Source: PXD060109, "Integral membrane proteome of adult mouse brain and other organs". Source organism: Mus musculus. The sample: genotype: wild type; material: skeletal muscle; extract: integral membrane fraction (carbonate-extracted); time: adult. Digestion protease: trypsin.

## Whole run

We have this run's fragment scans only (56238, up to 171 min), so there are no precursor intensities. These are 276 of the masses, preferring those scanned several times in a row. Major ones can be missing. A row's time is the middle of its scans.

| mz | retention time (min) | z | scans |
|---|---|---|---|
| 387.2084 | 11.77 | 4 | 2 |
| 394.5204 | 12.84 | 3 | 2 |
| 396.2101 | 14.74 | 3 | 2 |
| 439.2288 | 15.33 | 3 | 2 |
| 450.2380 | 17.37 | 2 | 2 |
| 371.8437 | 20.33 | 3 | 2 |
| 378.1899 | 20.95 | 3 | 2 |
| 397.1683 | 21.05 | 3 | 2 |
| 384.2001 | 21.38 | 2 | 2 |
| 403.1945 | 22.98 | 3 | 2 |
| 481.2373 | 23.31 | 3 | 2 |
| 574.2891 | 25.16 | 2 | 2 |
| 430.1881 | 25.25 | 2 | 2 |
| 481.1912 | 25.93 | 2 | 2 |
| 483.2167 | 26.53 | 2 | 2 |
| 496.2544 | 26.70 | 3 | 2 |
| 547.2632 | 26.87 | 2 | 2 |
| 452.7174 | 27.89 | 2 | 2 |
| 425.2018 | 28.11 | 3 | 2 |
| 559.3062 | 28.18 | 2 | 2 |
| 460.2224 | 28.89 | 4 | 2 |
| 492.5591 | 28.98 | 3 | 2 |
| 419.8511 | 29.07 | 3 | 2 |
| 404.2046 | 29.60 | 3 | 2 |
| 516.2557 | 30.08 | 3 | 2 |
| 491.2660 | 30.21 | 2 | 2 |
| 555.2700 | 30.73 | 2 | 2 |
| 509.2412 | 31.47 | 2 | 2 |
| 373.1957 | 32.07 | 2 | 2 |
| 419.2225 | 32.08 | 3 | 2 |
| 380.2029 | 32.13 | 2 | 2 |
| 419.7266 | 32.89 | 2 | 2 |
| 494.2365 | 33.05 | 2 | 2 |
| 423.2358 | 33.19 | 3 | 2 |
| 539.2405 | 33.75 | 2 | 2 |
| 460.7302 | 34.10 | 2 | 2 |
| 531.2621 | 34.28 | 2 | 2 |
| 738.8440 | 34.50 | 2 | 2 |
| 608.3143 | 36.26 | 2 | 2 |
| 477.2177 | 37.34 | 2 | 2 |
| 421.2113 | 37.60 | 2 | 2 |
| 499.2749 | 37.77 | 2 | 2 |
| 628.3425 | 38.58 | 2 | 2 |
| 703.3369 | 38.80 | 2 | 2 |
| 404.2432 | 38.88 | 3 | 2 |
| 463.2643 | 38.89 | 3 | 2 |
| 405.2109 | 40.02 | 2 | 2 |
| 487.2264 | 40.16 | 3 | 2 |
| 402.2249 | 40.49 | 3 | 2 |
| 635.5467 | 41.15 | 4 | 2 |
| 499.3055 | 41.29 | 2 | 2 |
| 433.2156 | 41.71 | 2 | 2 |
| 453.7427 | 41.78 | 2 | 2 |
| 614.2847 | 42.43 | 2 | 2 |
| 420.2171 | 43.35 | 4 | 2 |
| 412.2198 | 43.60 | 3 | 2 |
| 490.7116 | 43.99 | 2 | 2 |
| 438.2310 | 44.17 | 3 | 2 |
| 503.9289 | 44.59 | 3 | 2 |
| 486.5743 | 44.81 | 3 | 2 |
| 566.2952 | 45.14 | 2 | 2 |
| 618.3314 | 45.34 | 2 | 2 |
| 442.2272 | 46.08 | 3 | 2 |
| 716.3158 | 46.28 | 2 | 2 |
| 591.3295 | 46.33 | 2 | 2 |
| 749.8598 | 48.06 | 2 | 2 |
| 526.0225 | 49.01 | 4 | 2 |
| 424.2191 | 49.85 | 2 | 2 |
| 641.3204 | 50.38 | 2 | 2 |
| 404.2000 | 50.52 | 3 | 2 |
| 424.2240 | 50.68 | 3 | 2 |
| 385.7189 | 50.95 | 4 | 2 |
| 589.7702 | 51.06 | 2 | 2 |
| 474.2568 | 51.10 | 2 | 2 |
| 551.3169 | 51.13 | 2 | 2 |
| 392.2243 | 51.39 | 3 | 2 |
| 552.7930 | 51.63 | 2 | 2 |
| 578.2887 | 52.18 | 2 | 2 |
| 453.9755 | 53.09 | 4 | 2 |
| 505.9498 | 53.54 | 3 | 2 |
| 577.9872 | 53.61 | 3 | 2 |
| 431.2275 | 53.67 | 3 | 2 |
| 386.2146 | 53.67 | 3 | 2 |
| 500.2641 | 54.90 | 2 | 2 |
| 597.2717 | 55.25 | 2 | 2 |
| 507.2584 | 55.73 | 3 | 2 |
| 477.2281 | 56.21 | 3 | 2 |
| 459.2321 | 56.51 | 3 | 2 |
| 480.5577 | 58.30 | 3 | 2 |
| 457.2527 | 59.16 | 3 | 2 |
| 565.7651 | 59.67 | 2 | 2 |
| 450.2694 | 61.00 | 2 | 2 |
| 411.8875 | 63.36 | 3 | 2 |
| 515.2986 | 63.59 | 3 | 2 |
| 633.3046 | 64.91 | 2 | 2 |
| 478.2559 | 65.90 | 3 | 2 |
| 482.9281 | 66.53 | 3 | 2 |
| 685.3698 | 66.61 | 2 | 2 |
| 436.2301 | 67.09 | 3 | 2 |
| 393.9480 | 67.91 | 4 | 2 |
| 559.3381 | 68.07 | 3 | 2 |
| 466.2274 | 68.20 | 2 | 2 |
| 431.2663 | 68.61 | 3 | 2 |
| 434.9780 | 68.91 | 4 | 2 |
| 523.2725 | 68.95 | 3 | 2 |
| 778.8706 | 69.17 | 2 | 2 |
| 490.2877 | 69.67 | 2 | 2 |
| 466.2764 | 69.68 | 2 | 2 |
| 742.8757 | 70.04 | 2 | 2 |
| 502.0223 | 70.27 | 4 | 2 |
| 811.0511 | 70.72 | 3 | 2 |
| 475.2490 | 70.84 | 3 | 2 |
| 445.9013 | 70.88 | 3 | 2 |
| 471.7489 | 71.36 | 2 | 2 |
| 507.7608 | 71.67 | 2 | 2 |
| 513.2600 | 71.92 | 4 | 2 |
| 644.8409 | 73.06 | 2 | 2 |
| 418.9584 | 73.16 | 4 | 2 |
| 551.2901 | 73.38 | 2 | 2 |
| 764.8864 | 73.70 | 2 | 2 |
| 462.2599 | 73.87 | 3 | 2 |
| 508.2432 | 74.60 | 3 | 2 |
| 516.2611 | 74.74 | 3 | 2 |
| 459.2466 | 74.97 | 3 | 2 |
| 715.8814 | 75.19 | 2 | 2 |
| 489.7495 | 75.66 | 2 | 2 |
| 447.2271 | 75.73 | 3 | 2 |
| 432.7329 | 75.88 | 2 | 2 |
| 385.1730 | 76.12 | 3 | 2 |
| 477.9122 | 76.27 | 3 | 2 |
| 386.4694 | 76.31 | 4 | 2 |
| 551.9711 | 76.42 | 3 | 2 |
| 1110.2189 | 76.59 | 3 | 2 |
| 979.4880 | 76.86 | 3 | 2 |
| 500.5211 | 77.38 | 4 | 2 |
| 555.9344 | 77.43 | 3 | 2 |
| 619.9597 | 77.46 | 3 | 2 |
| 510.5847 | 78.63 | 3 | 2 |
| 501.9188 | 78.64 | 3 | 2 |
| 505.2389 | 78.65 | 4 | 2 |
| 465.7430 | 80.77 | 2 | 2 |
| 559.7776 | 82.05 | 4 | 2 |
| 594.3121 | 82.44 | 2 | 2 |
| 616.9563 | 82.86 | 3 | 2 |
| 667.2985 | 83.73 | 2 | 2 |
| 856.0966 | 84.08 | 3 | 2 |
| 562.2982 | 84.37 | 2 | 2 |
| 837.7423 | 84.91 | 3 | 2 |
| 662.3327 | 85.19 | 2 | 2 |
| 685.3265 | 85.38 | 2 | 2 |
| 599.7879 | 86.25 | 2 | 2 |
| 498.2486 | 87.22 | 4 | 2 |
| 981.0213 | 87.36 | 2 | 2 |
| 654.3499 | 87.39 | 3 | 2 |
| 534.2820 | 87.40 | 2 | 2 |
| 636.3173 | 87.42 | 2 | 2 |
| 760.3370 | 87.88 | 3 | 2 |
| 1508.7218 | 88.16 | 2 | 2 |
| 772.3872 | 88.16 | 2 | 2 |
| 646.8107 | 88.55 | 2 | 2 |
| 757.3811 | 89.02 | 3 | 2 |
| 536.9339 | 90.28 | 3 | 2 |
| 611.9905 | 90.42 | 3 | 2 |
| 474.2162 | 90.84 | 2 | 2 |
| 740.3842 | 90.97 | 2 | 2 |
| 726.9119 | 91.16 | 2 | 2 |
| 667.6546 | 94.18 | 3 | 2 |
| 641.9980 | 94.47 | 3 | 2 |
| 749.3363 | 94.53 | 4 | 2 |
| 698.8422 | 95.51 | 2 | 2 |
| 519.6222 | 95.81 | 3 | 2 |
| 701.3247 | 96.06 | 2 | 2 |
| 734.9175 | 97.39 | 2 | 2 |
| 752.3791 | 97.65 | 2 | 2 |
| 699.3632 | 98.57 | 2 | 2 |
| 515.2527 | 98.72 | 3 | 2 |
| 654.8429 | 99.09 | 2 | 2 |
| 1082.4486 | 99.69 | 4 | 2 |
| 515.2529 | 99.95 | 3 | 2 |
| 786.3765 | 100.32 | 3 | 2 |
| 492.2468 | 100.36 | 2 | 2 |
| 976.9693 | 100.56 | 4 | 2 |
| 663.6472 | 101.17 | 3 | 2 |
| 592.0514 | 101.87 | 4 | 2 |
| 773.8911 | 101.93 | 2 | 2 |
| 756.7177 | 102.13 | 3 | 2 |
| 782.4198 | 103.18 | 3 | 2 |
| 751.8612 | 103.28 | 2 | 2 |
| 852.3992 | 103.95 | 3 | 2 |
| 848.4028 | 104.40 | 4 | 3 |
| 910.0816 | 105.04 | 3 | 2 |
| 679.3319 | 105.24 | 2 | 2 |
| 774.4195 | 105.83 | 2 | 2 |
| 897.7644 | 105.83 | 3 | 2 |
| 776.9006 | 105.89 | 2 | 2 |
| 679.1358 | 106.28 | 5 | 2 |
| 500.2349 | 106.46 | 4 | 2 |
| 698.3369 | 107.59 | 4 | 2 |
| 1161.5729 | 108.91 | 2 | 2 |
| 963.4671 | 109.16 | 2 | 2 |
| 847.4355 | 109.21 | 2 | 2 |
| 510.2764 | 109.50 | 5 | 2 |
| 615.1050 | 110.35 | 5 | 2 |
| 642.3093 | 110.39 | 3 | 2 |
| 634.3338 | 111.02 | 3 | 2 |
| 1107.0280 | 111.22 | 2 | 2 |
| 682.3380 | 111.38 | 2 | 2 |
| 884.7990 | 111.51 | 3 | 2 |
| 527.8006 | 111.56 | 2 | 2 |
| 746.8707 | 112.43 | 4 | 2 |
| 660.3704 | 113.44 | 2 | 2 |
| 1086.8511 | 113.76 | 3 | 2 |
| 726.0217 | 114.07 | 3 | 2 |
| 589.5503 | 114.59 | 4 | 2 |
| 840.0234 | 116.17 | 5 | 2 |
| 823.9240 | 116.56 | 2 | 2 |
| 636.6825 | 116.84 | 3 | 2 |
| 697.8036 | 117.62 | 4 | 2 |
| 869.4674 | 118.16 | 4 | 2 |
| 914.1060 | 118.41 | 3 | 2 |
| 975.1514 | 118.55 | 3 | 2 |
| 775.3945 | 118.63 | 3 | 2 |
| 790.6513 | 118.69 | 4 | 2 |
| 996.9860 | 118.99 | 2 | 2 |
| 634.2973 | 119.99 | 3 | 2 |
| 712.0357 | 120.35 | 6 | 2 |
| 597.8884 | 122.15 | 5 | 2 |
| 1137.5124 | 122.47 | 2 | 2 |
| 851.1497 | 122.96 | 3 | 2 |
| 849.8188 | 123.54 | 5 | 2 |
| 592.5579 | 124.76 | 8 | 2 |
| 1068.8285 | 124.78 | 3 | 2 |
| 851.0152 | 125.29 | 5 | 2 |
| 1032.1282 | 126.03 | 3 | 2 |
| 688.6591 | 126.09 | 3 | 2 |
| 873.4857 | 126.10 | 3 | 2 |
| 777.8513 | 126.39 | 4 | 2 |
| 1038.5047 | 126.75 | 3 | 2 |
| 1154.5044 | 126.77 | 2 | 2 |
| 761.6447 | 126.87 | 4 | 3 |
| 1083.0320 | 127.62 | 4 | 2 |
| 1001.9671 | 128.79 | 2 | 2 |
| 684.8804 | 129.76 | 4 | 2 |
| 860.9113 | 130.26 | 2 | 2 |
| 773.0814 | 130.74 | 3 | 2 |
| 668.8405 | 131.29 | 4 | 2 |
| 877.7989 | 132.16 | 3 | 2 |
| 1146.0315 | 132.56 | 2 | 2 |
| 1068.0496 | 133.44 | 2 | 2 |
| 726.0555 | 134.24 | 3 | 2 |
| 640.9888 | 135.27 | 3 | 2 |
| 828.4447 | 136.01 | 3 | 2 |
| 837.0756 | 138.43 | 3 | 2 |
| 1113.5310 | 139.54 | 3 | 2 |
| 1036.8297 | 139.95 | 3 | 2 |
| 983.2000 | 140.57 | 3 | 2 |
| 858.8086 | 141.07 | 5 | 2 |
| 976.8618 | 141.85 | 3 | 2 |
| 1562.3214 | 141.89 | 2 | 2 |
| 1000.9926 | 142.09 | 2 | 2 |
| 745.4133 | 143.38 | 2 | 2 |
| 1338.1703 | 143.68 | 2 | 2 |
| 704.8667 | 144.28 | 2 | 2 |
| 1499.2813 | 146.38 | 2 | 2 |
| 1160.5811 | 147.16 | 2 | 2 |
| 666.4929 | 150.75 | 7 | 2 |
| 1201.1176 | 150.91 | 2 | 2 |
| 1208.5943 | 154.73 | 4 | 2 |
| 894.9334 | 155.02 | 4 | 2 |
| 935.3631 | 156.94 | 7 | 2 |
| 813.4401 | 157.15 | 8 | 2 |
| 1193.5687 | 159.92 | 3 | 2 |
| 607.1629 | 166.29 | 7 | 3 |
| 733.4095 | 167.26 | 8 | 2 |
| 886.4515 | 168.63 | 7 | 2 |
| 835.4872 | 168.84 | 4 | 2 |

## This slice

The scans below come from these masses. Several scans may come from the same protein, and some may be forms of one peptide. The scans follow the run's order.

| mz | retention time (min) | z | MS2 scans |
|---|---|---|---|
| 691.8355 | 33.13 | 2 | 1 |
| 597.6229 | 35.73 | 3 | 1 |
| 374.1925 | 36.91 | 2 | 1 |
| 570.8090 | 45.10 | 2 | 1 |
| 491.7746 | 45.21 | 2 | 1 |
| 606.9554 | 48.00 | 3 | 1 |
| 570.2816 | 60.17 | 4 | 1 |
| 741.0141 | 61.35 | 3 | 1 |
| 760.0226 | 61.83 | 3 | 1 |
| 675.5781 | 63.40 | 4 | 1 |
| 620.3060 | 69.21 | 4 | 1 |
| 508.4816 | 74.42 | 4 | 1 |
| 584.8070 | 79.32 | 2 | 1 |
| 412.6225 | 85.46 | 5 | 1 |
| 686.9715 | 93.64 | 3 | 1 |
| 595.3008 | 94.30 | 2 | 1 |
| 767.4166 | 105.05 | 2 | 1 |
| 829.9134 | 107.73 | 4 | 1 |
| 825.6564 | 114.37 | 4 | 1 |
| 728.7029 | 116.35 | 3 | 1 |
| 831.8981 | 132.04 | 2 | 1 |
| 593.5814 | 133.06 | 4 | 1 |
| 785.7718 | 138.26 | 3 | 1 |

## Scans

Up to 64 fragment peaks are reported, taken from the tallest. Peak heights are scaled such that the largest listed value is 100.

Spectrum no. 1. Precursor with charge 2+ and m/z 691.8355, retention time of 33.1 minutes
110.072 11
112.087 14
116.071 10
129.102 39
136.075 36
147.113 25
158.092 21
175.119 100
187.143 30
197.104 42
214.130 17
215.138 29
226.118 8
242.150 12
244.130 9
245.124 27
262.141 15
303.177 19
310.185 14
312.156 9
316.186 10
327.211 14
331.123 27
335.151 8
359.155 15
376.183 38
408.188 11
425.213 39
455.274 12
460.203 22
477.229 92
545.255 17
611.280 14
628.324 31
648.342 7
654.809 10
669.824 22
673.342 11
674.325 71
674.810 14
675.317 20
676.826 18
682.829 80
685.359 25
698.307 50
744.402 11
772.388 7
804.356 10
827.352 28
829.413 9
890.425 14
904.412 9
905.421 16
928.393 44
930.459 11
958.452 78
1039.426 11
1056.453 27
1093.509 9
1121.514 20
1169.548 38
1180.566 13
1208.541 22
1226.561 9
Peptide: GRLQTESGEYSR [0.99]
From: Myosin-1 (Myh1, Q5SX40)
Peak annotations: immonium R-NH3 at 112.087, immonium Y at 136.075, y1-NH3 at 158.092, y1 at 175.119, b2-NH3 at 197.104, b2 at 214.130, internal LQ at 242.150, y2-NH3 at 245.124, b3-NH3 at 310.185, b3 at 327.211, internal QTE at 359.155, y3-NH3 at 408.188, y3 at 425.213, b4 at 455.274, y5 at 611.280, y11-NH3²⁺ at 654.809, precursor-H2O²⁺ at 682.829, b6 at 685.359, y6 at 698.307, b7 at 772.388, y7 at 827.352, b8 at 829.413, y8 at 928.393, a9 at 930.459, b9 at 958.452, y9-NH3 at 1039.426, y9 at 1056.453, b10 at 1121.514, y10 at 1169.548, b11 at 1208.541

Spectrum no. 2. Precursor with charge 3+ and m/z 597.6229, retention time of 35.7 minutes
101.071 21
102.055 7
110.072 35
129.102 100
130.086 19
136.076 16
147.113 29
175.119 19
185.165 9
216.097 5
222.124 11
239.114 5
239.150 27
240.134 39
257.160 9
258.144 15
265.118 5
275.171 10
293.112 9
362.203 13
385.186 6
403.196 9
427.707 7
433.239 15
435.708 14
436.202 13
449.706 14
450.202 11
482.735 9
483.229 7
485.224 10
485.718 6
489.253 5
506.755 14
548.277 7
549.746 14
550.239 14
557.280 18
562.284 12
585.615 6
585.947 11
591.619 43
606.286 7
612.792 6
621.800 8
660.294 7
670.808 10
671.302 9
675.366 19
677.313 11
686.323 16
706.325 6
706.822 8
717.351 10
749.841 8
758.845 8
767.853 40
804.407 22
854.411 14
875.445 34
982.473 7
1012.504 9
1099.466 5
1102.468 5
Peptide: QKYEETHAELEASQK [0.99]
From: Myosin-1 (Myh1, Q5SX40) (or a close relative)
Peak annotations: a1 at 101.071, immonium E at 102.055, immonium H at 110.072, y1-H2O at 129.102, y1-NH3 at 130.086, immonium Y at 136.076, y1 at 147.113, internal SQ at 216.097, internal TH at 239.114, b2-H2O at 239.150, b2-NH3 at 240.134, b2 at 257.160, y2-NH3 at 258.144, internal YE-CO at 265.118, y2 at 275.171, internal YE at 293.112, y3 at 362.203, b3-NH3 at 403.196, y4 at 433.239, b7-H2O²⁺ at 449.706, b7-NH3²⁺ at 450.202, b8-H2O²⁺ at 485.224, b8-NH3²⁺ at 485.718, y9²⁺ at 506.755, y10-H2O²⁺ at 548.277, b9-H2O²⁺ at 549.746, b9-NH3²⁺ at 550.239, y10²⁺ at 557.280, y5 at 562.284, precursor-H2O³⁺ at 591.619, b10-H2O²⁺ at 606.286, y11-H2O²⁺ at 612.792, y11²⁺ at 621.800, b5-H2O at 660.294, b11-H2O²⁺ at 670.808, b11-NH3²⁺ at 671.302, y6 at 675.366, y12-H2O²⁺ at 677.313, y12²⁺ at 686.323, b12-H2O²⁺ at 706.325, b12-NH3²⁺ at 706.822, b13-H2O²⁺ at 749.841, b13²⁺ at 758.845, y13²⁺ at 767.853, y7 at 804.407, y8 at 875.445, y9 at 1012.504, b9-NH3 at 1099.466

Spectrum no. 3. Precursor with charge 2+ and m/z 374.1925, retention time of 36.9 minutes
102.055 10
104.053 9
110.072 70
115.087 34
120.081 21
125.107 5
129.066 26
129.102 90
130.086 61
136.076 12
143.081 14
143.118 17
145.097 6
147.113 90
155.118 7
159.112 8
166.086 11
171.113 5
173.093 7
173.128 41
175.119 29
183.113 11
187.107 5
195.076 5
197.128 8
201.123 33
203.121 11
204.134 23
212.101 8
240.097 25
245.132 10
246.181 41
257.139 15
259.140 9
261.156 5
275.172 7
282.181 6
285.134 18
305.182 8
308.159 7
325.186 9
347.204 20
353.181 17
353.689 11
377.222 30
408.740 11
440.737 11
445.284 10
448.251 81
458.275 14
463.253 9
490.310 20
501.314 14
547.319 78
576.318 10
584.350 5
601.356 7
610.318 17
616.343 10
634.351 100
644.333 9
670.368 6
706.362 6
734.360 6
Peptide: HFGTTGK [0.98]
From: Myosin-1 (Myh1, Q5SX40) (or a close relative)
Peak annotations: immonium H at 110.072, immonium F at 120.081, y1-H2O at 129.102, y1-NH3 at 130.086, y1 at 147.113, y2-NH3 at 187.107, y2 at 204.134, a2 at 257.139, b2 at 285.134, y3 at 305.182, y5 at 463.253, y6 at 610.318

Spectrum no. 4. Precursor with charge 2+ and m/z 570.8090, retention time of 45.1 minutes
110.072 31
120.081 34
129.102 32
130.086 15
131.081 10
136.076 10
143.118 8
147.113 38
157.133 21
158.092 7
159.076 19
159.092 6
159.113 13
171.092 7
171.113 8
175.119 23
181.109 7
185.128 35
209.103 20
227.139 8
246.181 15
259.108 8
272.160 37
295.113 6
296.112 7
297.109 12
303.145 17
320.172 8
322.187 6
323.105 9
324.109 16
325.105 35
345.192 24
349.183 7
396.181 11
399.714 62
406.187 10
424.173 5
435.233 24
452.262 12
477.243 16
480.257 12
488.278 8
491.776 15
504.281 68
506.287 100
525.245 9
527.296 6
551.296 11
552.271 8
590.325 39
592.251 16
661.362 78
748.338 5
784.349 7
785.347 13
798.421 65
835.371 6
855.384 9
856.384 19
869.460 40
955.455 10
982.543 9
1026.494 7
Peptide: SALAHALQSSR [0.99]
From: Myosin-1 (Myh1, Q5SX40)
Peak annotations: immonium H at 110.072, a2 at 131.081, internal AL-CO at 157.133, y1-NH3 at 158.092, b2 at 159.076, y1 at 175.119, internal AH-CO at 181.109, internal AL at 185.128, internal AH at 209.103, b3 at 272.160, internal LAH at 322.187, y3 at 349.183, y7²⁺ at 399.714, y8²⁺ at 435.233, a5 at 452.262, y4 at 477.243, b5 at 480.257, y9²⁺ at 491.776, y10²⁺ at 527.296, b6 at 551.296, y5 at 590.325, y6 at 661.362, y7 at 798.421, y8 at 869.460, y9 at 982.543

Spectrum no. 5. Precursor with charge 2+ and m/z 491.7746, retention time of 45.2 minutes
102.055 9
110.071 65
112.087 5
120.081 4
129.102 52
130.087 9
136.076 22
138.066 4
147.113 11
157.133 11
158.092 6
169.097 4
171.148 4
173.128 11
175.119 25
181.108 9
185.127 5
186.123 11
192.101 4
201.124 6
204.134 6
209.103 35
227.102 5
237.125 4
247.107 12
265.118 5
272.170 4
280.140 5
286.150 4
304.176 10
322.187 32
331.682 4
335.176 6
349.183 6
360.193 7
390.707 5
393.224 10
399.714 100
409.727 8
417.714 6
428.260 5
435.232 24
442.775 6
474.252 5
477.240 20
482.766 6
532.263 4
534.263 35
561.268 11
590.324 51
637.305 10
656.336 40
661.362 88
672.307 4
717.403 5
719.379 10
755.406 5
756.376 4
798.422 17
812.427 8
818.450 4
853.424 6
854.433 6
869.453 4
Against scan 4, this peptide measures about 158.07 Da lighter. The peaks in common include scan 4's y3, y4, y5, y6, y7, y7²⁺, y8 and y8²⁺. Shifted by that mass: scan 4's b5 to 322.187 (b3 here), b6 to 393.224 (b4 here).
Peptide: LAHALQSSR [0.99]
From: Myosin-1 (Myh1, Q5SX40) (or a close relative)
Peak annotations: immonium H at 110.071, immonium R-NH3 at 112.087, a2 at 157.133, y1-NH3 at 158.092, y1 at 175.119, internal AH-CO at 181.108, b2 at 185.127, internal AH at 209.103, internal AHA at 280.140, b3-H2O at 304.176, b3 at 322.187, y3 at 349.183, y7-H2O²⁺ at 390.707, b4 at 393.224, y7²⁺ at 399.714, y8²⁺ at 435.232, y4 at 477.240, precursor-H2O²⁺ at 482.766, y5 at 590.324, y6 at 661.362, y7 at 798.422, y8 at 869.453

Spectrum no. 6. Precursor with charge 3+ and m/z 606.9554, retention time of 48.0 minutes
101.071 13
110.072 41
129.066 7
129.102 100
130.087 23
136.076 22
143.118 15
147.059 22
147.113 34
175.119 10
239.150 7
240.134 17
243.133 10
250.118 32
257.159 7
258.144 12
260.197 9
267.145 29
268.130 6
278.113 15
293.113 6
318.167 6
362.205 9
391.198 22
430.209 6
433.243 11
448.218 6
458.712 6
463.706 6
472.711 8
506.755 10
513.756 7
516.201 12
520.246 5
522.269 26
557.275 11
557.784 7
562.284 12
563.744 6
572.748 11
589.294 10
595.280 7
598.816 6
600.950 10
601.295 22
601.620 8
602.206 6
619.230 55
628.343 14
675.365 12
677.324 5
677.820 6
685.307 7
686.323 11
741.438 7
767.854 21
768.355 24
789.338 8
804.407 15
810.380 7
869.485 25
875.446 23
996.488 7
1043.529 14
Against scan 2, the neutral mass is about 28.00 Da heavier. Recurring here: scan 2's y5, y6, y7, y8, y9²⁺, y10²⁺, y12²⁺ and y13²⁺.
Peptide: [Formyl]-QKYEETHAELEASQK [0.75] or QK[Formyl]YEETHAELEASQK [0.10]
The doubt is over which residue is modified.
From: Myosin-1 (Myh1, Q5SX40) (or a close relative)
Peak annotations for the first candidate: immonium Q at 101.071, immonium H at 110.072, a1 at 129.066, y1-H2O at 129.102, y1-NH3 at 130.087, immonium Y at 136.076, y1 at 147.113, internal EL at 243.133, a2 at 257.159, y2-NH3 at 258.144, b2-H2O at 267.145, b2-NH3 at 268.130, internal YE at 293.113, y3 at 362.205, b3-H2O at 430.209, y4 at 433.243, b3 at 448.218, b7-H2O²⁺ at 463.706, b7²⁺ at 472.711, y9²⁺ at 506.755, y10²⁺ at 557.275, y5 at 562.284, b9-H2O²⁺ at 563.744, b9²⁺ at 572.748, precursor-H2O³⁺ at 600.950, y6 at 675.365, y12-H2O²⁺ at 677.324, y12-H2O²⁺ isotope at 677.820, b11-NH3²⁺ at 685.307, y12²⁺ at 686.323, y13²⁺ at 767.854, y13²⁺ isotope at 768.355, b6-H2O at 789.338, y7 at 804.407, y8 at 875.446

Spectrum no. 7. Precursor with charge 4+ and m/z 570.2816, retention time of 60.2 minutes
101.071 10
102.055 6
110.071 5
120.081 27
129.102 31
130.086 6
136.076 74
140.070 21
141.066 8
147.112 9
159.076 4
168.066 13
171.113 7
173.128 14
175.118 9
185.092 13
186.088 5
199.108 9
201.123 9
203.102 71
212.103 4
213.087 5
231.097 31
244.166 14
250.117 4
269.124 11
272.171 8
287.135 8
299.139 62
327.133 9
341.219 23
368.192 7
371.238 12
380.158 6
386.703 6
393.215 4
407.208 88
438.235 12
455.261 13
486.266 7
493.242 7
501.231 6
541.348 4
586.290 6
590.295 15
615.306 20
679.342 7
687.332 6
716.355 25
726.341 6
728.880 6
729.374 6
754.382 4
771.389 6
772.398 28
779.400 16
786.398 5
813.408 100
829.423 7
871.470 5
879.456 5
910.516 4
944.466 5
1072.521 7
Peptide: TEGGTTVTVKDDQVYPMNPPK isolated at M+1 [0.90]
From: Myosin-1 (Myh1, Q5SX40)
Peak annotations: immonium Q at 101.071, immonium E at 102.055, y1-H2O at 129.102, y1-NH3 at 130.086, immonium Y at 136.076, y1 at 147.112, y3²⁺ at 171.113, a2 at 203.102, b2-H2O at 213.087, b2 at 231.097, y2 at 244.166, b4-H2O at 327.133, y3 at 341.219, y4-NH3 at 438.235, y4 at 455.261, b14²⁺ at 716.355, b11-NH3 at 1072.521

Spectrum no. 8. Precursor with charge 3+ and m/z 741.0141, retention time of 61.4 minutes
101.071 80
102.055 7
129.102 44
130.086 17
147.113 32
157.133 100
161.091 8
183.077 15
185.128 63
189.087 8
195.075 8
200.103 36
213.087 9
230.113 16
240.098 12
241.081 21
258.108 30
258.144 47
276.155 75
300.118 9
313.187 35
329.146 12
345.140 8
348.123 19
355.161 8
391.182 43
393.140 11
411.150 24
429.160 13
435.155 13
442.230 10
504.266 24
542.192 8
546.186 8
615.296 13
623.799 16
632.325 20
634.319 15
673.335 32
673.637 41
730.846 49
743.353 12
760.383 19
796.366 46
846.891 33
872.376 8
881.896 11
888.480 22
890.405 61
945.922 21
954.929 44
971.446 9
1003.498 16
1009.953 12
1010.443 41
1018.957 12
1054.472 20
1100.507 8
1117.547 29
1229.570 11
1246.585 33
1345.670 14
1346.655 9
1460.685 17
Peptide: LAQESTMDVENDKQQLDEK [0.99]
From: Myosin-1 (Myh1, Q5SX40)
Peak annotations: immonium Q at 101.071, immonium E at 102.055, y1-H2O at 129.102, y1-NH3 at 130.086, y1 at 147.113, a2 at 157.133, internal ST-CO at 161.091, b2 at 185.128, internal ST at 189.087, internal AQ at 200.103, internal QE-CO at 230.113, internal QE-H2O at 240.098, internal QE at 258.108, y2-H2O at 258.144, y2 at 276.155, b3 at 313.187, internal AQE at 329.146, internal QES at 345.140, internal TMD at 348.123, y3 at 391.182, internal STMD at 435.155, b4 at 442.230, y4 at 504.266, y5-NH3 at 615.296, y10²⁺ at 623.799, y5 at 632.325, y11²⁺ at 673.335, y12²⁺ at 730.846, y6 at 760.383, y13²⁺ at 796.366, y14²⁺ at 846.891, y15-NH3²⁺ at 881.896, y7 at 888.480, y15²⁺ at 890.405, y16-H2O²⁺ at 945.922, y16²⁺ at 954.929, y8 at 1003.498, y17-H2O²⁺ at 1009.953, y17-NH3²⁺ at 1010.443, y17²⁺ at 1018.957, y18²⁺ at 1054.472, y9 at 1117.547, y10-NH3 at 1229.570, y10 at 1246.585, y11 at 1345.670, y12 at 1460.685

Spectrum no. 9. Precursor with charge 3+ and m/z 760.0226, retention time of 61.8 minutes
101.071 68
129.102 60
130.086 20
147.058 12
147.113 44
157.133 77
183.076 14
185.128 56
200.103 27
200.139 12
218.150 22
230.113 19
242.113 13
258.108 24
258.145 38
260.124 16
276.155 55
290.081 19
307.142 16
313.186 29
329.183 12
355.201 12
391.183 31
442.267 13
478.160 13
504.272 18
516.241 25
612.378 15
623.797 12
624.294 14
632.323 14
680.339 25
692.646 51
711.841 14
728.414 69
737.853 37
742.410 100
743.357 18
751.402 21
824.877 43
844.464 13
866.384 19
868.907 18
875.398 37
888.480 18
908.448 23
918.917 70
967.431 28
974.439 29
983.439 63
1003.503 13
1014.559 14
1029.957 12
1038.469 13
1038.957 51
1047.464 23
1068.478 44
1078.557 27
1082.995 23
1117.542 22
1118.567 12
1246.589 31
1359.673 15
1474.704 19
Peptide: LAQESTM[Carbamidomethyl]DVENDKQQLDEK [0.45] or LAQESTMD[Carbamidomethyl]VENDKQQLDEK [0.30]
The doubt is over which residue is modified.
From: Myosin-1 (Myh1, Q5SX40), if the peptide is right
Peak annotations for the first candidate: immonium Q at 101.071, y1-H2O at 129.102, y1-NH3 at 130.086, y1 at 147.113, a2 at 157.133, b2 at 185.128, internal AQ at 200.103, internal QE-CO at 230.113, internal QE at 258.108, y2-H2O at 258.145, y2 at 276.155, b3 at 313.186, y3 at 391.183, y4 at 504.272, y10²⁺ at 623.797, y10²⁺ isotope at 624.294, y5 at 632.323, y6-NH3 at 743.357, y13²⁺ at 824.877, y14²⁺ at 875.398, y7 at 888.480, y15²⁺ at 918.917, y16-H2O²⁺ at 974.439, y16²⁺ at 983.439, y8 at 1003.503, y17-H2O²⁺ at 1038.469, y17-NH3²⁺ at 1038.957, y17²⁺ at 1047.464, y18²⁺ at 1082.995, y9 at 1117.542, y10 at 1246.589

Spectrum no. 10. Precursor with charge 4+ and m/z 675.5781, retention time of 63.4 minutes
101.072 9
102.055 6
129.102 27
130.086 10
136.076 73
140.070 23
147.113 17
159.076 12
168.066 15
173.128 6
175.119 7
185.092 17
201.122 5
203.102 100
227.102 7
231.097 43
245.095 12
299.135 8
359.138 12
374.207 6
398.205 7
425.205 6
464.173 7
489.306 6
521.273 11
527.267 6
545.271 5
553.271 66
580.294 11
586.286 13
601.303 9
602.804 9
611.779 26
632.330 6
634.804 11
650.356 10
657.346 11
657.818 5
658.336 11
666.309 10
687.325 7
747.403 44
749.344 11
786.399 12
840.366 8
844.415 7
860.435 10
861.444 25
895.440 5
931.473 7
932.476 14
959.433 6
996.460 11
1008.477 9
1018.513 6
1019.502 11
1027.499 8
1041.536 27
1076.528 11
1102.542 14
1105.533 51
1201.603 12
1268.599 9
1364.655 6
Peptide: TEGGTTVTVKDDQVYPM[Oxidation]NPPKYDK [0.90]
From: Myosin-1 (Myh1, Q5SX40)
Peak annotations: immonium Q at 101.072, immonium E at 102.055, y1-H2O at 129.102, y1-NH3 at 130.086, immonium Y at 136.076, y1 at 147.113, internal GT at 159.076, internal TV-CO at 173.128, internal TV at 201.122, a2 at 203.102, b2 at 231.097, internal PM[Oxidation] at 245.095, internal PM[Oxidation]N at 359.138, y6²⁺ at 374.207, y3 at 425.205, y9-CH4SO²⁺ at 521.273, b11²⁺ at 545.271, y9²⁺ at 553.271, y10-CH4SO²⁺ at 602.804, y10²⁺ at 634.804, y5 at 650.356, b13-H2O²⁺ at 657.818, y6 at 747.403, y7-NH3 at 844.415, y7 at 861.444, y8 at 1008.477, y17²⁺ at 1027.499, y9-CH4SO at 1041.536, y9 at 1105.533, y10 at 1268.599

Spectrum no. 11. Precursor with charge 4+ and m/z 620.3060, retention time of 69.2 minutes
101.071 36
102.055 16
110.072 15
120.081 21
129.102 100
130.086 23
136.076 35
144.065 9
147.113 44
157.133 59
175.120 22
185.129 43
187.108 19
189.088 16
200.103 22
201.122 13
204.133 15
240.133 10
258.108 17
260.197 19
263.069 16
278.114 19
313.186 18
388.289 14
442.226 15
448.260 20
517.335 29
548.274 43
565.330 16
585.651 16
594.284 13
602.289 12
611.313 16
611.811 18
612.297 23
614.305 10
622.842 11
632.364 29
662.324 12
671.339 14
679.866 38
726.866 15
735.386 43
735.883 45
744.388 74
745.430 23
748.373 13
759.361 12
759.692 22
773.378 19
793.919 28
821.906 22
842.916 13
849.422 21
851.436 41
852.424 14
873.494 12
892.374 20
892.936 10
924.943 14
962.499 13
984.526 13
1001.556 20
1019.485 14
Compared with scan 8, this peptide measures about 257.17 Da heavier. Recurring here: that scan's b2, b3, b4 and y1. Moved by the same mass, divided by the ion's charge: that scan's y13²⁺ to 924.943 (y15²⁺ here).
Peptide: LAQESTM[Oxidation]DVENDKQQLDEKLK [0.99]
From: Myosin-1 (Myh1, Q5SX40)
Peak annotations: immonium Q at 101.071, immonium E at 102.055, y1-H2O at 129.102, y1-NH3 at 130.086, y1 at 147.113, a2 at 157.133, b2 at 185.129, internal ST at 189.088, internal AQ at 200.103, internal QE at 258.108, y2 at 260.197, internal M[Oxidation]D at 263.069, b3 at 313.186, y3 at 388.289, b4 at 442.226, y4 at 517.335, y9²⁺ at 565.330, b6-H2O at 612.297, y10²⁺ at 622.842, y5 at 632.364, y11²⁺ at 679.866, y12-H2O²⁺ at 735.386, y12-NH3²⁺ at 735.883, y12²⁺ at 744.388, y13²⁺ at 793.919, y14-NH3²⁺ at 842.916, y14²⁺ at 851.436, y7 at 873.494, b8 at 892.374, y15²⁺ at 924.943, y8-NH3 at 984.526, y8 at 1001.556

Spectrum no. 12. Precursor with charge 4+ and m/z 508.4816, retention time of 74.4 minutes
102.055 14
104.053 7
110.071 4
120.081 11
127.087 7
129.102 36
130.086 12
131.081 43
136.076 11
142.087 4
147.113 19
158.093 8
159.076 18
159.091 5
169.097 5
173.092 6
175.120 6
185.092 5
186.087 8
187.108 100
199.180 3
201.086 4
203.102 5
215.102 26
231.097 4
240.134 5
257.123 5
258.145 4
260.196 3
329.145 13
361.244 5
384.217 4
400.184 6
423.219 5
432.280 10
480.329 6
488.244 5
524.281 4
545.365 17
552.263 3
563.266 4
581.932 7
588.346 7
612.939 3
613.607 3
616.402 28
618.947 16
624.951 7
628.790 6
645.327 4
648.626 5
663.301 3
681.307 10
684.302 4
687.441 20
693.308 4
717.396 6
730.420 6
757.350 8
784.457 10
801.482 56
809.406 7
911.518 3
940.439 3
Peptide: SAETEKEMANMKEEFEK [0.99]
From: Myosin-1 (Myh1, Q5SX40)
Peak annotations: immonium E at 102.055, immonium M at 104.053, immonium F at 120.081, y1-H2O at 129.102, y1-NH3 at 130.086, a2 at 131.081, y1 at 147.113, b2 at 159.076, y2-H2O at 258.145, y3 at 423.219, y4 at 552.263, y9²⁺ at 563.266, y14³⁺ at 581.932, y15³⁺ at 624.951, y10²⁺ at 628.790, y16³⁺ at 648.626, y5-H2O at 663.301, y5 at 681.307, y11-H2O²⁺ at 684.302, y11²⁺ at 693.308, y12²⁺ at 757.350, y6 at 809.406, y7 at 940.439

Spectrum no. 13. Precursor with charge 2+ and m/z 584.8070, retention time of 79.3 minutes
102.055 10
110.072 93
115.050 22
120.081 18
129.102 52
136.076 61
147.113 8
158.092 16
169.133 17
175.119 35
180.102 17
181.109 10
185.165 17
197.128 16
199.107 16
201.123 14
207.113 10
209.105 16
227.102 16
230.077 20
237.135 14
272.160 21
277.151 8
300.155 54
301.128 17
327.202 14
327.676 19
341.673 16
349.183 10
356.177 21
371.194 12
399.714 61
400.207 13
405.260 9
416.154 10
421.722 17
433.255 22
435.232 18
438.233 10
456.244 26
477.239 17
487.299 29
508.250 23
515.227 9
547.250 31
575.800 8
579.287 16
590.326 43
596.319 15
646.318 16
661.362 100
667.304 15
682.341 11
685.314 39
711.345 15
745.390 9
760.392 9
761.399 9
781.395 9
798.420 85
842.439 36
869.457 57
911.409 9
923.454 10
Relative to scan 4, this peptide measures about 28.00 Da heavier. Recurring here: scan 4's y3, y4, y5, y6, y7, y7²⁺, y8 and y8²⁺. Moved by the same mass: that scan's b3 to 300.155, b5 to 508.250, b6 to 579.287.
Peptide: [Formyl]-SALAHALQSSR [0.85]
From: Myosin-1 (Myh1, Q5SX40)
Peak annotations: immonium H at 110.072, y1-NH3 at 158.092, y1 at 175.119, a3 at 272.160, b3 at 300.155, y3 at 349.183, b4 at 371.194, y7²⁺ at 399.714, y8²⁺ at 435.232, y4 at 477.239, b5 at 508.250, precursor-H2O²⁺ at 575.800, b6 at 579.287, y5 at 590.326, y6 at 661.362, y7-NH3 at 781.395, y7 at 798.420, y8 at 869.457

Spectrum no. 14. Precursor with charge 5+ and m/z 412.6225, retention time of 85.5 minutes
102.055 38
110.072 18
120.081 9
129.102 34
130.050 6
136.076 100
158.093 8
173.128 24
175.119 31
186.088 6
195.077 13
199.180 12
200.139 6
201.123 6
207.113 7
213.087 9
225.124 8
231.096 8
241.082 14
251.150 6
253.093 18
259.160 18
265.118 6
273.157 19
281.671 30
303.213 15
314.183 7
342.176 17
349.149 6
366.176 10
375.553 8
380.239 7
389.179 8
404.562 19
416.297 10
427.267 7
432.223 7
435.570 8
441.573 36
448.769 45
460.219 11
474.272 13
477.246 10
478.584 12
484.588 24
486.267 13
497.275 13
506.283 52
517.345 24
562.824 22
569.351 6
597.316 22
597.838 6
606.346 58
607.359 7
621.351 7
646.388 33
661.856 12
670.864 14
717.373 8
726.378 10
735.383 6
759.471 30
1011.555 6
Peptide: IKNAYEESLDHLETLKR [0.99]
From: Myosin-1 (Myh1, Q5SX40)
Peak annotations: immonium E at 102.055, immonium H at 110.072, immonium Y at 136.076, y1-NH3 at 158.093, internal SL-CO at 173.128, y1 at 175.119, internal NA at 186.088, y3-NH3²⁺ at 200.139, internal SL at 201.123, internal ET-H2O at 213.087, internal ET at 231.096, internal HL at 251.150, internal DH at 253.093, y2 at 303.213, internal KNA at 314.183, internal NAY at 349.149, internal LDH at 366.176, y9³⁺ at 375.553, y6²⁺ at 380.239, y10³⁺ at 404.562, y3 at 416.297, b4 at 427.267, y7²⁺ at 448.769, internal KNAY at 477.246, y8-H2O²⁺ at 497.275, y8²⁺ at 506.283, y4 at 517.345, y9²⁺ at 562.824, y10²⁺ at 606.346, y5 at 646.388, y11-H2O²⁺ at 661.856, y11²⁺ at 670.864, y12-H2O²⁺ at 726.378, y12²⁺ at 735.383, y6 at 759.471, y8 at 1011.555

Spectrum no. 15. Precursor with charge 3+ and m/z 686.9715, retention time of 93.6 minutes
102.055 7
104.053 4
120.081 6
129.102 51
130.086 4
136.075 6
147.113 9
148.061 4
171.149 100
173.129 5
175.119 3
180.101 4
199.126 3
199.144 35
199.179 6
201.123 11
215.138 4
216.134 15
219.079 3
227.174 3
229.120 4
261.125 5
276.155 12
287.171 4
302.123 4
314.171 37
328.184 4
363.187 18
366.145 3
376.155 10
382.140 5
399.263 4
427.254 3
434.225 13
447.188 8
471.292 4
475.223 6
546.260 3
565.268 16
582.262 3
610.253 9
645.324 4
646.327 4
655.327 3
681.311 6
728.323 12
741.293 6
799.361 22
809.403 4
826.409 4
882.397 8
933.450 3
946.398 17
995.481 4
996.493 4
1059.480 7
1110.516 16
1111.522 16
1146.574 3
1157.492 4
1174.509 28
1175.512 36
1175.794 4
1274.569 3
Peptide: [Formyl]-SAETEKEMANMKEEFEK [0.25]
From: Myosin-1 (Myh1, Q5SX40), if the peptide is right
Peak annotations: immonium E at 102.055, immonium M at 104.053, immonium F at 120.081, y1-H2O at 129.102, y1-NH3 at 130.086, y1 at 147.113, y2 at 276.155, y5 at 681.311, y6 at 809.403

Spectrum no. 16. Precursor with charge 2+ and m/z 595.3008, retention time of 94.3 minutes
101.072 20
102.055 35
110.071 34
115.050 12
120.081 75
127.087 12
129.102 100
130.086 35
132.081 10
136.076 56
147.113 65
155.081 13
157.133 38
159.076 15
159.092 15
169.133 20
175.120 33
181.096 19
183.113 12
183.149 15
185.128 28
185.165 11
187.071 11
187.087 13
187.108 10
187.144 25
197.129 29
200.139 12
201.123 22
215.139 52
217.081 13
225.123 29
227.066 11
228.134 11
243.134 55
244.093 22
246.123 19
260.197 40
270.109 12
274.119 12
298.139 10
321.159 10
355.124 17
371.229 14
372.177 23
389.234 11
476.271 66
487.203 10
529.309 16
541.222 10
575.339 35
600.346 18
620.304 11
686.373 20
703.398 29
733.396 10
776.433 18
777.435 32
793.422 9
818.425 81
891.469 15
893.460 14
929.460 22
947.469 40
Peptide: [Formyl]-TLEDQVSELK [0.70] or T[Formyl]LEDQVSELK [0.10]
The doubt is over which residue is modified.
From: Myosin-1 (Myh1, Q5SX40) (or a close relative)
Peak annotations for the first candidate: immonium Q at 101.072, a1 at 102.055, y1-H2O at 129.102, y1-NH3 at 130.086, y1 at 147.113, internal VS at 187.108, internal QV-CO at 200.139, a2 at 215.139, internal SE at 217.081, b2-H2O at 225.123, internal QV at 228.134, b2 at 243.134, internal DQ at 244.093, y2 at 260.197, y3-H2O at 371.229, b3 at 372.177, y4 at 476.271, b4 at 487.203, y5 at 575.339, y6-NH3 at 686.373, y6 at 703.398, y7 at 818.425, y8-H2O at 929.460, y8 at 947.469

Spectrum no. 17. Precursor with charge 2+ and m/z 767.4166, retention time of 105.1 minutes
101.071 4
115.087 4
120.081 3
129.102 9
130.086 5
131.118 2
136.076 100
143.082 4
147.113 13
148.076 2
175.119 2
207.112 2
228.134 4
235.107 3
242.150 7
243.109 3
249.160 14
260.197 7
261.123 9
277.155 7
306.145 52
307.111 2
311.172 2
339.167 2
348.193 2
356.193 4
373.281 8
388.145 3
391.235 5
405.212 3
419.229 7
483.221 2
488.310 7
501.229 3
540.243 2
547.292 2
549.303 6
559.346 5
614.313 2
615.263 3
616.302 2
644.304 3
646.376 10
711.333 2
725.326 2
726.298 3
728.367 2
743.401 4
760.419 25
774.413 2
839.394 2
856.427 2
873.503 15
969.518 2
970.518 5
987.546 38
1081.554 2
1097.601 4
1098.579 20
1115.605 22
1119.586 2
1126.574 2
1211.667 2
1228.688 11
Peptide: AAYLQNLNSADLLK [0.99]
From: Myosin-1 (Myh1, Q5SX40)
Peak annotations: immonium Q at 101.071, a2 at 115.087, y1-H2O at 129.102, y1-NH3 at 130.086, immonium Y at 136.076, b2 at 143.082, y1 at 147.113, internal AY-CO at 207.112, internal NL at 228.134, internal AY at 235.107, internal LQ at 242.150, internal QN at 243.109, internal YL-CO at 249.160, y2 at 260.197, internal YL at 277.155, b3 at 306.145, internal AYL at 348.193, internal LQN at 356.193, y3 at 373.281, internal NSAD at 388.145, a4 at 391.235, internal YLQ at 405.212, b4 at 419.229, y4 at 488.310, b5 at 547.292, y10-H2O²⁺ at 549.303, y5 at 559.346, b6-NH3 at 644.304, y6 at 646.376, y7 at 760.419, b7 at 774.413, y8 at 873.503, y9-NH3 at 970.518, y9 at 987.546, y10-H2O at 1097.601, y10-NH3 at 1098.579, y10 at 1115.605, y11-NH3 at 1211.667, y11 at 1228.688

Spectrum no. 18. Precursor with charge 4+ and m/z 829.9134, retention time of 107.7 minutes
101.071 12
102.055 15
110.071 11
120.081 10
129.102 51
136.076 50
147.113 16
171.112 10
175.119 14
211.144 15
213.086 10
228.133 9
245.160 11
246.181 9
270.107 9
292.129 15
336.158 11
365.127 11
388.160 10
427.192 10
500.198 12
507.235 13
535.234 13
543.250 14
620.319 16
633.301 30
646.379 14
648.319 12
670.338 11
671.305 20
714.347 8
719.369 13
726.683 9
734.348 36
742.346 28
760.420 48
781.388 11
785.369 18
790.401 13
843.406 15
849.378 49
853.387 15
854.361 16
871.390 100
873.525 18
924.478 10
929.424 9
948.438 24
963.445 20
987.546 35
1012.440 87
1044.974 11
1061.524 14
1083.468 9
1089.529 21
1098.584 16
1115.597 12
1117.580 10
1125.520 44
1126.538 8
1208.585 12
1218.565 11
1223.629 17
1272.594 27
Relative to scan 17, the neutral mass is about 1782.81 Da heavier. Recurring here: scan 17's y1, y6, y7, y9 and y10.
Peptide: QREEQAEPDGTEVADKAAYLQNLNSADLLK [0.90]
From: Myosin-1 (Myh1, Q5SX40)
Peak annotations: a1 at 101.071, immonium E at 102.055, y1-H2O at 129.102, immonium Y at 136.076, y1 at 147.113, internal PDG at 270.107, b5²⁺ at 336.158, b7-H2O²⁺ at 427.192, internal PDGTE at 500.198, b4 at 543.250, y6 at 646.379, b5 at 671.305, a6 at 714.347, b6 at 742.346, y7 at 760.420, b7-H2O at 853.387, b7-NH3 at 854.361, b7 at 871.390, b18²⁺ at 963.445, y9 at 987.546, b19²⁺ at 1044.974, b9 at 1083.468, y10-NH3 at 1098.584, y10 at 1115.597, y21²⁺ at 1117.580, y23²⁺ at 1223.629
Probable second peptide in the scan: GLGC[Carbamidomethyl]FLYDTPDM[Oxidation]VR (2+, m/z 830.38): b2 at 171.112, y1 at 175.119, b3 at 228.133, b5 at 535.234, y5 at 633.301, b6 at 648.319, y6 at 734.348, y7 at 849.378, y8 at 1012.440, y9 at 1125.520, y10 at 1272.594

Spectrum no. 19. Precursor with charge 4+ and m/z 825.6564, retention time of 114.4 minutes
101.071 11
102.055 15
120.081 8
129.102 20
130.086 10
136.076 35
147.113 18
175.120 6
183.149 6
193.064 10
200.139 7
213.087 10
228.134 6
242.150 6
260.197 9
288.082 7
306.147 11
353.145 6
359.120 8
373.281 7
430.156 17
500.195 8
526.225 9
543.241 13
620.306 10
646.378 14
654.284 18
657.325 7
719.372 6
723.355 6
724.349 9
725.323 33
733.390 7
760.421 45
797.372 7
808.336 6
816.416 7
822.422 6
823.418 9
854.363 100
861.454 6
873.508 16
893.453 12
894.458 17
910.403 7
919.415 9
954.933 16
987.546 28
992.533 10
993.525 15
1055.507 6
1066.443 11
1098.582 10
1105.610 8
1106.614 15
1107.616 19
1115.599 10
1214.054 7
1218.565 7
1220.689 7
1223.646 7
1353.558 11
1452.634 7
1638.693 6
Relative to scan 18, the neutral mass is about 17.03 Da lighter. Recurring here: scan 18's y1, y6, y7, y9 and y10. Shifted by that mass: scan 18's b4 to 526.225, b5 to 654.284, b6 to 725.323, b7 to 854.363, b9 to 1066.443.
Peptide: [Gln->pyro-Glu]-QREEQAEPDGTEVADKAAYLQNLNSADLLK [0.99]
From: Myosin-1 (Myh1, Q5SX40)
Peak annotations: immonium Q at 101.071, immonium E at 102.055, y1-H2O at 129.102, y1-NH3 at 130.086, immonium Y at 136.076, y1 at 147.113, internal KA at 200.139, internal PD at 213.087, internal NL at 228.134, internal LQ at 242.150, y2 at 260.197, internal AAY at 306.147, y3 at 373.281, b4 at 526.225, y6 at 646.378, b5 at 654.284, b6 at 725.323, y7 at 760.421, b7 at 854.363, y8 at 873.508, b17-H2O²⁺ at 910.403, b17²⁺ at 919.415, b18²⁺ at 954.933, y9 at 987.546, b9 at 1066.443, y10-NH3 at 1098.582, y10 at 1115.599, b22²⁺ at 1214.054, b12 at 1353.558, b13 at 1452.634, b15 at 1638.693

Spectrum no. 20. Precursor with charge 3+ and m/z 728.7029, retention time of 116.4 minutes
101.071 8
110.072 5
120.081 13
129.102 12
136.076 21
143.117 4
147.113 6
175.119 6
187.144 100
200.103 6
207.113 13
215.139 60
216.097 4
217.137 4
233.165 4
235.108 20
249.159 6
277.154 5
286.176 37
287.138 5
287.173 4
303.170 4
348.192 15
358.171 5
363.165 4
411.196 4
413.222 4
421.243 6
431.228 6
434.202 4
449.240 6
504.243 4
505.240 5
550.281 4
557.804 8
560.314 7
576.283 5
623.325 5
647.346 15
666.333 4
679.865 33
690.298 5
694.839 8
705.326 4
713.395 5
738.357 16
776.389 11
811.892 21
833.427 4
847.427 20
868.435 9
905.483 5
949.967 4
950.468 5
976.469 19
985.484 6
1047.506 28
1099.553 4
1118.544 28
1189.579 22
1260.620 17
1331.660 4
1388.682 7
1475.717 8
Peptide: TLAYLFSGAAAAAEAESGGGGGKK [0.99]
From: Myosin-1 (Myh1, Q5SX40)
Peak annotations: immonium F at 120.081, y1-H2O at 129.102, immonium Y at 136.076, y1 at 147.113, a2 at 187.144, internal GAA at 200.103, internal AY-CO at 207.113, b2 at 215.139, internal SGA at 216.097, internal AY at 235.108, internal YL-CO at 249.159, internal YL at 277.154, b3 at 286.176, internal LAY at 348.192, internal FSGA at 363.165, a4 at 421.243, b4-H2O at 431.228, b4 at 449.240, y7 at 560.314, y8 at 647.346, y16²⁺ at 666.333, y17²⁺ at 694.839, y18²⁺ at 738.357, y9 at 776.389, y19²⁺ at 811.892, y10 at 847.427, y20²⁺ at 868.435, y21²⁺ at 949.967, y21²⁺ isotope at 950.468, y11 at 976.469, y22²⁺ at 985.484, y12 at 1047.506, y13 at 1118.544, y14 at 1189.579, y15 at 1260.620, y16 at 1331.660, y17 at 1388.682, y18 at 1475.717

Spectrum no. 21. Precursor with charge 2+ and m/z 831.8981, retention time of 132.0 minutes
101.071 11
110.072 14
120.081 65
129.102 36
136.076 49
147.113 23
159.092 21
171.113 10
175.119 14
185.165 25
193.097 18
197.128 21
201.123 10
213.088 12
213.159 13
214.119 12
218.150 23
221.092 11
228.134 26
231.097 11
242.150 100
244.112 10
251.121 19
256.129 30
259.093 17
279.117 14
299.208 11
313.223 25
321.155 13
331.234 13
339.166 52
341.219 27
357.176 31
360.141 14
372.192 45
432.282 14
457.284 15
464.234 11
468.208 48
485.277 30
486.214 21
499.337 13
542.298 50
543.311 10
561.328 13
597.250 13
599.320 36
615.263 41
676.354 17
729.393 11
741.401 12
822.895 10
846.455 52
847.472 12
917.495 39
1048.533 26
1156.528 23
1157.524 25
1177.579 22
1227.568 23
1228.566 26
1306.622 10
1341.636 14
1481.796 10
Peptide: [Formyl]-NLTEEMAGLDETIAK [0.90]
From: Myosin-1 (Myh1, Q5SX40) (or a close relative)
Peak annotations: y1-H2O at 129.102, y1 at 147.113, y2-NH3 at 201.123, y2 at 218.150, a2 at 228.134, internal AGL at 242.150, b2 at 256.129, y3-H2O at 313.223, y3 at 331.234, b3-H2O at 339.166, b3 at 357.176, internal TEE at 360.141, y4 at 432.282, b4-H2O at 468.208, b4 at 486.214, y5-H2O at 543.311, y5 at 561.328, b5-H2O at 597.250, b5 at 615.263, y6 at 676.354, precursor-H2O²⁺ at 822.895, y8 at 846.455, y9 at 917.495, y10 at 1048.533, y11 at 1177.579, y12 at 1306.622

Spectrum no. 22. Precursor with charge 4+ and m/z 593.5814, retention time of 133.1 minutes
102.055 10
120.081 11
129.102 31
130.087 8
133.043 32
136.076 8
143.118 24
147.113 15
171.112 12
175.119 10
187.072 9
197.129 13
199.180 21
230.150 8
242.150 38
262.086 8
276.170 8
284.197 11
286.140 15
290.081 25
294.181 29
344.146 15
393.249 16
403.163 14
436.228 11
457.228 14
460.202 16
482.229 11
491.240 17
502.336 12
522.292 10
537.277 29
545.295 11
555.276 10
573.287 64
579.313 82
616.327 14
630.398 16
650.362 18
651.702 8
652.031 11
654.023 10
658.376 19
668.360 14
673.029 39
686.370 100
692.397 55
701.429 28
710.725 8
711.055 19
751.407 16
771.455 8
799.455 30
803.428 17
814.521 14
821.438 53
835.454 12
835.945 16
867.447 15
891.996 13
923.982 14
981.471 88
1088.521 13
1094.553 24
Peptide: AGLLGLLEEM[Oxidation]RDDKLAQLITR [0.99]
From: Myosin-1 (Myh1, Q5SX40) (or a close relative)
Peak annotations: immonium E at 102.055, y1 at 175.119, b3 at 242.150, y2 at 276.170, y4 at 502.336, y15³⁺ at 616.327, y5 at 630.398, y16³⁺ at 654.023, y17³⁺ at 673.029, y6 at 701.429, y18³⁺ at 710.725, y18³⁺ isotope at 711.055, y7 at 814.521, b15²⁺ at 835.945, y14²⁺ at 867.447, y15²⁺ at 923.982
Probable second peptide in the scan: TKDDIIIC[Carbamidomethyl]EIGEVFK (3+, m/z 593.98): y1 at 147.113, b2 at 230.150, y2 at 294.181, y3 at 393.249, b4 at 460.202, y4 at 522.292, b5 at 573.287, y5 at 579.313, b6 at 686.370, y6 at 692.397, b7 at 799.455, y7 at 821.438, y8 at 981.471, y9 at 1094.553

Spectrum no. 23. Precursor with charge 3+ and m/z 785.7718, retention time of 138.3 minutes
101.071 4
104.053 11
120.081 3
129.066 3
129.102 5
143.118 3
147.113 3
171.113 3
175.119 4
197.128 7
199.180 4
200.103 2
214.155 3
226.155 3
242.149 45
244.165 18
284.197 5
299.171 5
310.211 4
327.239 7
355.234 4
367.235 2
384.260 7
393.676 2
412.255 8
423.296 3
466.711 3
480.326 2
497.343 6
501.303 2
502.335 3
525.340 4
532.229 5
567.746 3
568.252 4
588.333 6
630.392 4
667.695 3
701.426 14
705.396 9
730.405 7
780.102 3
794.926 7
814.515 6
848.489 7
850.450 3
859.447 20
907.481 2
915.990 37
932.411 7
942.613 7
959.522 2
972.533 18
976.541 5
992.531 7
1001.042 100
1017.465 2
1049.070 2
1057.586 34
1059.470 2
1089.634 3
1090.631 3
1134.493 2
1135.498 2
Relative to scan 22, the neutral mass is about 16.00 Da lighter. Shared peaks include that scan's b3, y1, y4, y5, y6 and y7. Shifted by that mass, divided by the ion's charge: that scan's y14²⁺ to 859.447, y15²⁺ to 915.990, y18³⁺ to 705.396.
Peptide: AGLLGLLEEMRDDKLAQLITR [0.99]
From: Myosin-1 (Myh1, Q5SX40) (or a close relative)
Peak annotations: a2 at 101.071, immonium M at 104.053, b2 at 129.066, y1 at 175.119, internal AQ at 200.103, a3 at 214.155, b3 at 242.149, internal GLL at 284.197, a4 at 327.239, b4 at 355.234, a5 at 384.260, b5 at 412.255, a6 at 497.343, y4 at 502.335, b6 at 525.340, y5 at 630.392, y6 at 701.426, y18³⁺ at 705.396, y12²⁺ at 730.405, precursor-NH3³⁺ at 780.102, y13²⁺ at 794.926, y7 at 814.515, y14-H2O²⁺ at 850.450, y14²⁺ at 859.447, y15-NH3²⁺ at 907.481, y15²⁺ at 915.990, y8 at 942.613, y16²⁺ at 972.533, y17-NH3²⁺ at 992.531, y17²⁺ at 1001.042, y18-NH3²⁺ at 1049.070, y18²⁺ at 1057.586
Probable second peptide in the scan: VAMQDATAQM[Oxidation]AMLQFISSGLPK (3+, m/z 785.39): y1 at 147.113, b2 at 171.113, y2 at 244.165, y5 at 501.303, y6 at 588.333, y8 at 848.489, y9 at 976.541, y10 at 1089.634, b11 at 1134.493

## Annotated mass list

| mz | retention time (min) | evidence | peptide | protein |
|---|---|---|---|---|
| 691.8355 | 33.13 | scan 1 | GRLQTESGEYSR | Myh1 |
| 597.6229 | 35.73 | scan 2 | QKYEETHAELEASQK | Myh1 (or a close relative) |
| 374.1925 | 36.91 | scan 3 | HFGTTGK | Myh1 (or a close relative) |
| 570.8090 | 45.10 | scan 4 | SALAHALQSSR | Myh1 |
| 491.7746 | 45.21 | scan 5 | LAHALQSSR | Myh1 (or a close relative) |
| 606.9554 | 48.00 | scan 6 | [Formyl]-QKYEETHAELEASQK (site uncertain) | Myh1 (or a close relative) |
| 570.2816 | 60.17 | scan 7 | TEGGTTVTVKDDQVYPMNPPK isolated at M+1 | Myh1 |
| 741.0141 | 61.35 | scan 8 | LAQESTMDVENDKQQLDEK | Myh1 |
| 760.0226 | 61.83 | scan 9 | LAQESTM[Carbamidomethyl]DVENDKQQLDEK (only a guess) | Myh1, if the peptide is right |
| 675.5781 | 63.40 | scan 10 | TEGGTTVTVKDDQVYPM[Oxidation]NPPKYDK | Myh1 |
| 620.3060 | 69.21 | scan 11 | LAQESTM[Oxidation]DVENDKQQLDEKLK | Myh1 |
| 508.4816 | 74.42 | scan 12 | SAETEKEMANMKEEFEK | Myh1 |
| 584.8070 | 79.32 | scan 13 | [Formyl]-SALAHALQSSR | Myh1 |
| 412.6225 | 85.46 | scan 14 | IKNAYEESLDHLETLKR | Myh1 |
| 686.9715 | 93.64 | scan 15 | [Formyl]-SAETEKEMANMKEEFEK (only a guess) | Myh1, if the peptide is right |
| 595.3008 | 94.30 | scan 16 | [Formyl]-TLEDQVSELK (site uncertain) | Myh1 (or a close relative) |
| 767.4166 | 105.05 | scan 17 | AAYLQNLNSADLLK | Myh1 |
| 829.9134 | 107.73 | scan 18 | QREEQAEPDGTEVADKAAYLQNLNSADLLK | Myh1 |
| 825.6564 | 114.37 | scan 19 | [Gln->pyro-Glu]-QREEQAEPDGTEVADKAAYLQNLNSADLLK | Myh1 |
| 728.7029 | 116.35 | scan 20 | TLAYLFSGAAAAAEAESGGGGGKK | Myh1 |
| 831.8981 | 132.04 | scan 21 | [Formyl]-NLTEEMAGLDETIAK | Myh1 (or a close relative) |
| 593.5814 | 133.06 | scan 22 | AGLLGLLEEM[Oxidation]RDDKLAQLITR | Myh1 (or a close relative) |
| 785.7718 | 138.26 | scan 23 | AGLLGLLEEMRDDKLAQLITR | Myh1 (or a close relative) |

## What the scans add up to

- Scans 1, 2, 3, 4, 5, 6, 7, 8, 10, 11, 12, 13, 14, 16, 17, 18, 19, 20, 21, 22 and 23: 17 peptides of Myosin-1 (Myh1, Q5SX40). These scans cover residues 64-87, 254-260, 371-400, 619-642, 774-794, 849-865, 984-998, 1068-1088, 1258-1267, 1285-1296, 1334-1344, 1465-1479 and 1491-1507 of its 1942 residues. 6 of the peptides could also come from a close relative. Scans 9 and 15 may belong here too.